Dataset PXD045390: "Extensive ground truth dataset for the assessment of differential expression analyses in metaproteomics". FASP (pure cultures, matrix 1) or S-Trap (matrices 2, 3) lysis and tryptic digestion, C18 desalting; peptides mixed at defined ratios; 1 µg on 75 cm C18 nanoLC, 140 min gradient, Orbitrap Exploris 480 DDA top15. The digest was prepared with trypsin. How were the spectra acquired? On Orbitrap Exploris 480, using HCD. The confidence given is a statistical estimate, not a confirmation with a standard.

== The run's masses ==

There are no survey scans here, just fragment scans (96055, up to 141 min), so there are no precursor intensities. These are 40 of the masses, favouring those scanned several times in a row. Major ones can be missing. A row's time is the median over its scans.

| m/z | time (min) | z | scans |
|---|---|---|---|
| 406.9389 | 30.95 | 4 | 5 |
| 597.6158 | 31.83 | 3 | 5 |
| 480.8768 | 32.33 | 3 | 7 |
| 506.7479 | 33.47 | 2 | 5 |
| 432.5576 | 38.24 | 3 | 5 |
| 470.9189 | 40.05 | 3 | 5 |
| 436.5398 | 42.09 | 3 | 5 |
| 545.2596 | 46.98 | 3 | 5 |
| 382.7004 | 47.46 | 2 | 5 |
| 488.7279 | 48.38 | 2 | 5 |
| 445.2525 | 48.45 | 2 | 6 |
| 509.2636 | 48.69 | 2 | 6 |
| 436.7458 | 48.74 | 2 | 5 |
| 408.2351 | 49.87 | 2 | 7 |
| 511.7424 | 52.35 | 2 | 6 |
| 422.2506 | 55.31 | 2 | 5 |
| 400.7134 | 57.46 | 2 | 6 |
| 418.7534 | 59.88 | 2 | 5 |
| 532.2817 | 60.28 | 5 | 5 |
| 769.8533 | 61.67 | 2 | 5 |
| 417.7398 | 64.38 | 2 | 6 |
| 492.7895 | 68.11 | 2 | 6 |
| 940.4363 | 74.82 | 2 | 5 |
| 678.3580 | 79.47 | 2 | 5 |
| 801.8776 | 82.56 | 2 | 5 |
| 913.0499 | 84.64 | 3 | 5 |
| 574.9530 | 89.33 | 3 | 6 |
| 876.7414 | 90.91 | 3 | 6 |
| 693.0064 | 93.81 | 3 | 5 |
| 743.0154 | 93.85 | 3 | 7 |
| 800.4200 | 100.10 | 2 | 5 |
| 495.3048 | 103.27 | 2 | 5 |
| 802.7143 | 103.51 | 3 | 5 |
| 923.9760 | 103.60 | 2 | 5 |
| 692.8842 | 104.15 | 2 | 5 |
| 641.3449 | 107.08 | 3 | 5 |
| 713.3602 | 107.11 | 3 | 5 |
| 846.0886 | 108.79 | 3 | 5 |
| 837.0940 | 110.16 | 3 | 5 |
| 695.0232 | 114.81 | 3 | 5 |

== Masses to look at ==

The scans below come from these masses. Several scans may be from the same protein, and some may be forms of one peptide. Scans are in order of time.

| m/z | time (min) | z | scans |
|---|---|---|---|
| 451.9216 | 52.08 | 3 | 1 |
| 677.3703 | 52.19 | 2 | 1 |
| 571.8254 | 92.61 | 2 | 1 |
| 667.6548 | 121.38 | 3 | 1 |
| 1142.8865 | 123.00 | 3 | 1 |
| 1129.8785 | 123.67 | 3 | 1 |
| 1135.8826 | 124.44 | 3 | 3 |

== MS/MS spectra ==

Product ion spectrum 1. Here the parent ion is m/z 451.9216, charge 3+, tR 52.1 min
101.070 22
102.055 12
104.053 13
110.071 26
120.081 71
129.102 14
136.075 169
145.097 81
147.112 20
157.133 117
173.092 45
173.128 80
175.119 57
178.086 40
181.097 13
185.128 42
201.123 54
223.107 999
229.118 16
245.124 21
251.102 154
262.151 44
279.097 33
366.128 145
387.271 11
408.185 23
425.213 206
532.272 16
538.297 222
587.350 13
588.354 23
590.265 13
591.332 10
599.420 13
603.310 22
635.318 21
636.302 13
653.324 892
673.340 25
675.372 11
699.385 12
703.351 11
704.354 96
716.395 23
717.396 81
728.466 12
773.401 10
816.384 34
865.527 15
What it could be: {"TASTQHELVLVR": "90%"}
Protein: Activator of Hsp90 ATPase homologue 1/2-like C-terminal domain-containing protein (RL3562, Q1MDC7, Rhizobium johnstonii)
Annotation:
101.070	imm. Q
102.055	imm. E
110.071	imm. H
145.097	a2
173.092	b2
175.119	y1
387.271	y3
532.272	b10-NH3^2
591.332	y10^2
599.420	y5
728.466	y6
865.527	y7

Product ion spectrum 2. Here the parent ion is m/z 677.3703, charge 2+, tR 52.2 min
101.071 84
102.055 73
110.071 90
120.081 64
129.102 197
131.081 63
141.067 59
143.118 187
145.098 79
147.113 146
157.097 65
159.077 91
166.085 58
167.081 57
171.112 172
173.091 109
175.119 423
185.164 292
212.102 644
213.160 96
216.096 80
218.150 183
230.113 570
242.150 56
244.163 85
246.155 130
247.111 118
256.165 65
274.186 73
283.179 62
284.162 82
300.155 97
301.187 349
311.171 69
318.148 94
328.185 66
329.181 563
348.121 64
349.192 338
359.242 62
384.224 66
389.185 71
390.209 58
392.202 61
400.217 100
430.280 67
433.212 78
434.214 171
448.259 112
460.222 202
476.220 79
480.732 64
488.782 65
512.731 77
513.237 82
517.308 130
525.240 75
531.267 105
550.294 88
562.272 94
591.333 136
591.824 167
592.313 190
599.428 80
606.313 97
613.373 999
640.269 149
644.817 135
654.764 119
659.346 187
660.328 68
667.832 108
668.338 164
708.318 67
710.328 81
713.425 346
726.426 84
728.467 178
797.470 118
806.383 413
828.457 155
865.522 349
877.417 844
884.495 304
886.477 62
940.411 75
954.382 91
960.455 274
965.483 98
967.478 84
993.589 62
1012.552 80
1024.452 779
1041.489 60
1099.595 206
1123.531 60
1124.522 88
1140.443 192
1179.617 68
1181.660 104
The same neutral mass as scan 1, at another charge and at about the same time. Shared peaks include that scan's b2, y1, y5, y6, y7 and y10^2.
What it could be: {"TASTQHELVLVR": "85%"}
Protein: Activator of Hsp90 ATPase homologue 1/2-like C-terminal domain-containing protein (RL3562, Q1MDC7, Rhizobium johnstonii)
Annotation:
101.071	imm. Q
102.055	imm. E
110.071	imm. H
145.098	a2
173.091	b2
175.119	y1
274.186	y2
488.782	y8-NH3^2
591.333	y10^2
599.428	y5
728.467	y6
865.522	y7
967.478	b9
993.589	y8
1179.617	b11
1181.660	y10
Likely also present: ASAVM(ox)AEC(cam)SALAR/2 at m/z 676.82, with b2 159.077, b3 230.113, y2 246.155, b4 329.181, y3 359.242, y5 517.308, y7 806.383, y8 877.417, y9 1024.452

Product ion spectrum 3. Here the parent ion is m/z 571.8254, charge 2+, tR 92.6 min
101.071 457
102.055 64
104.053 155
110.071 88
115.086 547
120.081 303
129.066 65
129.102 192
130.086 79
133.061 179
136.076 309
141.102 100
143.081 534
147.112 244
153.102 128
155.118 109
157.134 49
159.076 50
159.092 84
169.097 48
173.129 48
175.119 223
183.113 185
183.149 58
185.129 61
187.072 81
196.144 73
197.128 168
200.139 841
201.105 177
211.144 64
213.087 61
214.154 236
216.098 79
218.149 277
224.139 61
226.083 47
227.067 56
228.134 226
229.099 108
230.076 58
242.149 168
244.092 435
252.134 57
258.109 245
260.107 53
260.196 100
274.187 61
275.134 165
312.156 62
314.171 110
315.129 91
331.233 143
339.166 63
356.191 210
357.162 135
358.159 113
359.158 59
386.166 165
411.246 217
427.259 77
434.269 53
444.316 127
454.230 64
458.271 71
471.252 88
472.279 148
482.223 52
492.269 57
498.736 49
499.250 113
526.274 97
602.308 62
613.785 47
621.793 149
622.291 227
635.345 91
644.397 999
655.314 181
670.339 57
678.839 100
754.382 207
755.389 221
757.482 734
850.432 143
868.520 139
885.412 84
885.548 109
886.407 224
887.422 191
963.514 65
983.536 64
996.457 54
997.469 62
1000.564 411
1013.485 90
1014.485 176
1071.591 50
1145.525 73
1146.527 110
What it could be: {"AADQLAELLAK": "99%"}
Protein: Activator of Hsp90 ATPase homologue 1/2-like C-terminal domain-containing protein (RL3562, Q1MDC7, Rhizobium johnstonii)
Annotation:
101.071	imm. Q
102.055	imm. E
115.086	a2
129.102	y1-H2O
130.086	y1-NH3
143.081	b2
147.112	y1
200.139	y2-H2O
218.149	y2
258.109	b3
314.171	int. LAE
315.129	int. ADQ
331.233	y3
386.166	b4
434.269	y8-H2O^2
444.316	y4
471.252	a5
482.223	b5-NH3
492.269	y9-NH3^2
499.250	b5
644.397	y6
757.482	y7
868.520	y8-NH3
983.536	y9-NH3
1000.564	y9
Likely also present: NLQLPMQMVEDHVR/3 at m/z 570.62, with y1 175.119, b2 228.134, y2 274.187, b3 356.191, y3 411.246, y4 526.274, y5 655.314, y6 754.382, y8 1013.485

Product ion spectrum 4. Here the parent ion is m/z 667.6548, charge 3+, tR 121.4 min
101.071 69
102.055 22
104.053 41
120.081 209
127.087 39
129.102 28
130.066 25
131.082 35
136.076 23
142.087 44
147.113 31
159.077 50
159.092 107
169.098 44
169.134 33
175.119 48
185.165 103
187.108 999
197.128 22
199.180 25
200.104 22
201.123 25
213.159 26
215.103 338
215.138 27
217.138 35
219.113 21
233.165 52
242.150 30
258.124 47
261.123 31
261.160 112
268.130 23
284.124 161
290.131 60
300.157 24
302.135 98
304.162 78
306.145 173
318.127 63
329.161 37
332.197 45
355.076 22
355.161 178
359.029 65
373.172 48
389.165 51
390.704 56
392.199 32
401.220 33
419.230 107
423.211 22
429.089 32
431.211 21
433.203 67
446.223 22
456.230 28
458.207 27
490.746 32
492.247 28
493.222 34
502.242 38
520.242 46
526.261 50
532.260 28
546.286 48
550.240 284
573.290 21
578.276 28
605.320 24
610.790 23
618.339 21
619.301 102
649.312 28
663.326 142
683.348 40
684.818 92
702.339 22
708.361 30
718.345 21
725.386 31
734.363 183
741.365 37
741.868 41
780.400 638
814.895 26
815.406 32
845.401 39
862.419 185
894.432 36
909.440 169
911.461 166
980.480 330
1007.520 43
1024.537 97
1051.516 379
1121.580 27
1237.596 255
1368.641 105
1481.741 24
What it could be: {"DVSAFLMWAAEPHLEER": "99%"}
Protein: Cytochrome c1 (petC, Q1MDK5, Rhizobium johnstonii)
Annotation:
102.055	imm. E
104.053	imm. M
120.081	imm. F
131.082	int. SA-CO
159.077	int. SA
159.092	imm. W
175.119	y1
187.108	a2
215.103	b2
219.113	int. AF
233.165	int. FL-CO
258.124	int. WA
261.160	int. FL
284.124	b3-H2O
290.131	int. MW-CO
302.135	b3
304.162	y2
306.145	int. SAF
318.127	int. MW
329.161	int. WAA
332.197	int. AFL
355.161	b4-H2O
373.172	b4
389.165	int. MWA
390.704	y6^2
392.199	int. FLM
419.230	int. SAFL
431.211	int. LMW
433.203	y3
446.223	y7-H2O^2
458.207	int. WAAE
490.746	y8^2
492.247	a5
520.242	b5
526.261	y9^2
546.286	y4
578.276	int. FLMW
610.790	y10-NH3^2
619.301	y10^2
683.348	y5
684.818	y11^2
741.365	y12^2
741.868	y12^2 isotope
780.400	y6
814.895	y13^2
909.440	y7
980.480	y8
1051.516	y9
1237.596	y10
1368.641	y11
Likely also present: LGANQQLADLIQALGC(cam)GTR/3 at m/z 667.02, with b3 242.150, y4 493.222, y5 550.240, y6 663.326, y7 734.363, y8 862.419, b9 911.461, b10 1024.537

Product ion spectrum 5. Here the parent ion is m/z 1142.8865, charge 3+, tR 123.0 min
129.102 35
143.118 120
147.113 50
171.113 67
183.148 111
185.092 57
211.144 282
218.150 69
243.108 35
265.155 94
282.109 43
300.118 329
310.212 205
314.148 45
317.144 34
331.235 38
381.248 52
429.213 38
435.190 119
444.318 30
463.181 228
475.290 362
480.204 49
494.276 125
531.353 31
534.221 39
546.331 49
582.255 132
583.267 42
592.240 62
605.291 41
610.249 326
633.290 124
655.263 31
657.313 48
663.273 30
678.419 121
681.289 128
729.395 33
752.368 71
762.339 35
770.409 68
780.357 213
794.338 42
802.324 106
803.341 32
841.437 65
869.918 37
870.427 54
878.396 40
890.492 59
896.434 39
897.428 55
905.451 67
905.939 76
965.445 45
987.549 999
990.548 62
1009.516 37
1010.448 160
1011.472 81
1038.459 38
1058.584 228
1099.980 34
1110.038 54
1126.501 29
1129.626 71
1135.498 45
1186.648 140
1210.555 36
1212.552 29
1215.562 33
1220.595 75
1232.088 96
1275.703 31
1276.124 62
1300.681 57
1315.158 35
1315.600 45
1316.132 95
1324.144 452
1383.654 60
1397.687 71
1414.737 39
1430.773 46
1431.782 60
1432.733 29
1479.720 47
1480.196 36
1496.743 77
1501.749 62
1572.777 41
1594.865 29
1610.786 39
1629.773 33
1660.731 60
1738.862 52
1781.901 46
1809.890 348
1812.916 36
What it could be: {"AVPSDYFPSPFPNAEAAAASNNGAAPPDFSLIAK, carrying a sodium ion in place of a proton (+21.982 Da) at an undetermined site": "90%"}
Protein: Cytochrome c1 (petC, Q1MDK5, Rhizobium johnstonii)
Annotation:
129.102	y1-H2O
143.118	a2
147.113	y1
171.113	b2
218.150	y2
243.108	int. NGA
282.109	int. PSD-H2O
300.118	int. PSD
314.148	int. NGAA
331.235	y3
429.213	int. FPSP
444.318	y4
463.181	int. PSDY
494.276	y9^2
531.353	y5
605.291	a6
610.249	int. PSDYF
633.290	b6
678.419	y6
762.339	b7-H2O
780.357	b7
890.492	y8
987.549	y9
1058.584	y10
1110.038	y23^2
1129.626	y11
1186.648	y12
1232.088	y25^2
1300.681	y13
1324.144	y27^2
1397.687	y28^2
1414.737	y14
1501.749	y15

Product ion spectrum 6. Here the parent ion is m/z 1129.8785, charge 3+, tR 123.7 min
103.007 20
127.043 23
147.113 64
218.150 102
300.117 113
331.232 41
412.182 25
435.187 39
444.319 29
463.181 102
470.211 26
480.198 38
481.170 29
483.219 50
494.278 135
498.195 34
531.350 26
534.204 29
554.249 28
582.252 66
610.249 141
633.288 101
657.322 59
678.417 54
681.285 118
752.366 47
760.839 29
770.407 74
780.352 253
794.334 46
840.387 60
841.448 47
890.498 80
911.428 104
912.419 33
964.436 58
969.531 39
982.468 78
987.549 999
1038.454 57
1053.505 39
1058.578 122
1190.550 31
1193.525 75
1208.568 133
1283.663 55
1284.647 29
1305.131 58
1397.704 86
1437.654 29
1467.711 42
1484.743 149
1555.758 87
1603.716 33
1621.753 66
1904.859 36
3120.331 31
Relative to scan 5, this peptide measures about 39.02 Da lighter. The peaks in common include scan 5's y3, y4, y5, y6, y8, y9, y9^2 and y10.
What it could be: {"AVPSDYFPSPFPNAEAAAASNN(-nh3)GAAPPDFSLIAK": "60%", "AVPSDYFPSPFPNAEAAAASN(-nh3)NGAAPPDFSLIAK": "10%"}
The peaks do not settle the modification site.
Protein: Cytochrome c1 (petC, Q1MDK5, Rhizobium johnstonii), if the peptide is right
Annotation under the best match:
147.113	y1
218.150	y2
300.117	int. PSD
331.232	y3
412.182	int. PNAE
444.319	y4
463.181	int. PSDY
483.219	int. PNAEA
494.278	y9^2
531.350	y5
610.249	int. PSDYF
633.288	b6
657.322	int. PPDFSL
678.417	y6
780.352	b7
890.498	y8
964.436	b9
969.531	y9-H2O
987.549	y9
1058.578	y10
1190.550	b11-H2O
1208.568	b11
1283.663	y13
1397.704	y14
1467.711	y15-NH3
1484.743	y15
1555.758	y16

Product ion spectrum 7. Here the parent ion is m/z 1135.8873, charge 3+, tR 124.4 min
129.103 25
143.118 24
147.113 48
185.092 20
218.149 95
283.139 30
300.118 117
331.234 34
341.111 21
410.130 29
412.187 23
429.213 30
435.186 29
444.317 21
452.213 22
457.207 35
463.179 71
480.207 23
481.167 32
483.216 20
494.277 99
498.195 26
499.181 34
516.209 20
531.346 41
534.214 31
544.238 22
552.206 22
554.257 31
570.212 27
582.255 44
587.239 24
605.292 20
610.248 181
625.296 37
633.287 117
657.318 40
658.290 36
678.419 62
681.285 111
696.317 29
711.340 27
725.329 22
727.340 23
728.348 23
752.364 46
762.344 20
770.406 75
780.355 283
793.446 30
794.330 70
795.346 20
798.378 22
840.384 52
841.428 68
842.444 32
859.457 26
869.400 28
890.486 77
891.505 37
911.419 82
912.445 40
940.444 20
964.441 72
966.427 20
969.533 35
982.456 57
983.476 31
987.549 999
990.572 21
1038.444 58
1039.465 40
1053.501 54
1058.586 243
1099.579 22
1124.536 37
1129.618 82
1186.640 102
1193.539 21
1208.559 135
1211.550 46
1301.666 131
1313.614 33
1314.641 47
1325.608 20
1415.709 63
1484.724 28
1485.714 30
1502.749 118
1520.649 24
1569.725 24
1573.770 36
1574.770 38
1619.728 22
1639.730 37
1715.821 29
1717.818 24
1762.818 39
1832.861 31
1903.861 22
Compared with scan 5, this peptide measures about 21.00 Da lighter. Shared peaks include that scan's y5, y6, y8, y9, y9^2, y10, y11 and y12.
What it could be: {"AVPSDYFPSPFPNAEAAAASNN(deam)GAAPPDFSLIAK": "98%"}
Protein: Cytochrome c1 (petC, Q1MDK5, Rhizobium johnstonii)
Annotation:
129.103	y1-H2O
143.118	a2
147.113	y1
185.092	int. PS
218.149	y2
283.139	int. PNA
300.118	int. PSD
331.234	y3
429.213	int. FPSP
444.317	y4
452.213	b5-H2O
457.207	int. PPDF
463.179	int. PSDY
483.216	int. PNAEA
494.277	y9^2
531.346	y5
544.238	int. PPDFS
554.257	int. PNAEAA
605.292	a6
610.248	int. PSDYF
633.287	b6
657.318	int. PPDFSL
678.419	y6
752.364	a7
762.344	b7-H2O
780.355	b7
793.446	y7
890.486	y8
964.441	b9
969.533	y9-H2O
987.549	y9
1058.586	y10
1129.618	y11
1186.640	y12
1208.559	b11
1301.666	y13
1415.709	y14
1484.724	y15-H2O
1485.714	y15-NH3
1502.749	y15
1569.725	y31^2
1573.770	y16
1574.770	y16 isotope
1619.728	b15
1832.861	b18
1903.861	b19

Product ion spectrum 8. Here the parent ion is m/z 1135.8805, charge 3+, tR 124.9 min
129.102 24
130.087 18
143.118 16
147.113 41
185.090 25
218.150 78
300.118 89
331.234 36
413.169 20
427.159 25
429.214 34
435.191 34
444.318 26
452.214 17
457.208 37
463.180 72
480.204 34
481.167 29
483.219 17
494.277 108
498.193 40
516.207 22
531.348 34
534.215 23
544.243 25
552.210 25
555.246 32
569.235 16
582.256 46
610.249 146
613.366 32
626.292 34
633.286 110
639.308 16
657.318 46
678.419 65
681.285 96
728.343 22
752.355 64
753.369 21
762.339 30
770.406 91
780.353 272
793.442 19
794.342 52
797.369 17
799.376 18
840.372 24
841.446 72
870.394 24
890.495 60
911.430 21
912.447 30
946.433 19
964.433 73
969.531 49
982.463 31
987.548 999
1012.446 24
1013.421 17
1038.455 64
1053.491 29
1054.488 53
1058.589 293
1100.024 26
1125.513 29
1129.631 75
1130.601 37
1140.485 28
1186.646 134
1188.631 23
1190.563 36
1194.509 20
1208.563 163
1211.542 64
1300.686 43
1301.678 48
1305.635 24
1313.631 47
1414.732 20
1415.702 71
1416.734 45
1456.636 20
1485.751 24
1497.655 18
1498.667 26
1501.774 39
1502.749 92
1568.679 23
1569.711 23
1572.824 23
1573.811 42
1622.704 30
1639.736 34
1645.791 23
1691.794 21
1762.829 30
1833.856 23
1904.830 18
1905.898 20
Same precursor as scan 7 and at about the same time. Shared peaks include scan 7's y9^2, y10, y11, y12, y13, y14, y15 and y31^2.
What it could be: {"AVPSDYFPSPFPNAEAAAASNN(deam)GAAPPDFSLIAK": "75%", "AVPSDYFPSPFPNAEAAAASN(deam)NGAAPPDFSLIAK": "15%", "AVPSDYFPSPFPN(deam)AEAAAASNNGAAPPDFSLIAK": "5%"}
The peaks do not settle the modification site.
Protein: Cytochrome c1 (petC, Q1MDK5, Rhizobium johnstonii)
Annotation under the best match:
129.102	y1-H2O
130.087	y1-NH3
143.118	a2
147.113	y1
185.090	int. PS
218.150	y2
300.118	int. PSD
331.234	y3
429.214	int. FPSP
444.318	y4
452.214	b5-H2O
457.208	int. PPDF
463.180	int. PSDY
483.219	int. PNAEA
494.277	y9^2
531.348	y5
544.243	int. PPDFS
610.249	int. PSDYF
633.286	b6
678.419	y6
762.339	b7-H2O
780.353	b7
793.442	y7
890.495	y8
946.433	b9-H2O
964.433	b9
969.531	y9-H2O
987.548	y9
1058.589	y10
1129.631	y11
1186.646	y12
1190.563	b11-H2O
1208.563	b11
1301.678	y13
1305.635	b12
1313.631	y27^2
1415.702	y14
1502.749	y15
1569.711	y31^2
1573.811	y16

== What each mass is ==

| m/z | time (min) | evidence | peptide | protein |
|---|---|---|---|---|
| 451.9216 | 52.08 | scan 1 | TASTQHELVLVR | Activator of Hsp90 ATPase homologue 1/2-like C-terminal domain-containing protein (Q1MDC7) |
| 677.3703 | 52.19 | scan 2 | TASTQHELVLVR | Activator of Hsp90 ATPase homologue 1/2-like C-terminal domain-containing protein (Q1MDC7) |
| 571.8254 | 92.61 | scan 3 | AADQLAELLAK | Activator of Hsp90 ATPase homologue 1/2-like C-terminal domain-containing protein (Q1MDC7) |
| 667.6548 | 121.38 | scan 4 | DVSAFLMWAAEPHLEER | petC |
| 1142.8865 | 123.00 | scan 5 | AVPSDYFPSPFPNAEAAAASNNGAAPPDFSLIAK + a sodium ion in place of a proton (+21.982 Da) (site open) | petC |
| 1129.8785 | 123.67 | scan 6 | AVPSDYFPSPFPNAEAAAASNN(-nh3)GAAPPDFSLIAK (uncertain) | petC, if the peptide is right |
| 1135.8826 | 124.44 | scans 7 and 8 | AVPSDYFPSPFPNAEAAAASNN(deam)GAAPPDFSLIAK | petC |

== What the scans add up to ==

- Scans 1, 2 and 3: 2 peptides of Activator of Hsp90 ATPase homologue 1/2-like C-terminal domain-containing protein (RL3562, Q1MDC7, Rhizobium johnstonii). These scans cover residues 2-13 and 144-154 of its 155 residues.
- Scans 4, 5, 7 and 8: 2 peptides of Cytochrome c1 (petC, Q1MDK5, Rhizobium johnstonii). These scans cover residues 128-161 and 247-263 of its 294 residues. Scan 6 may belong here too.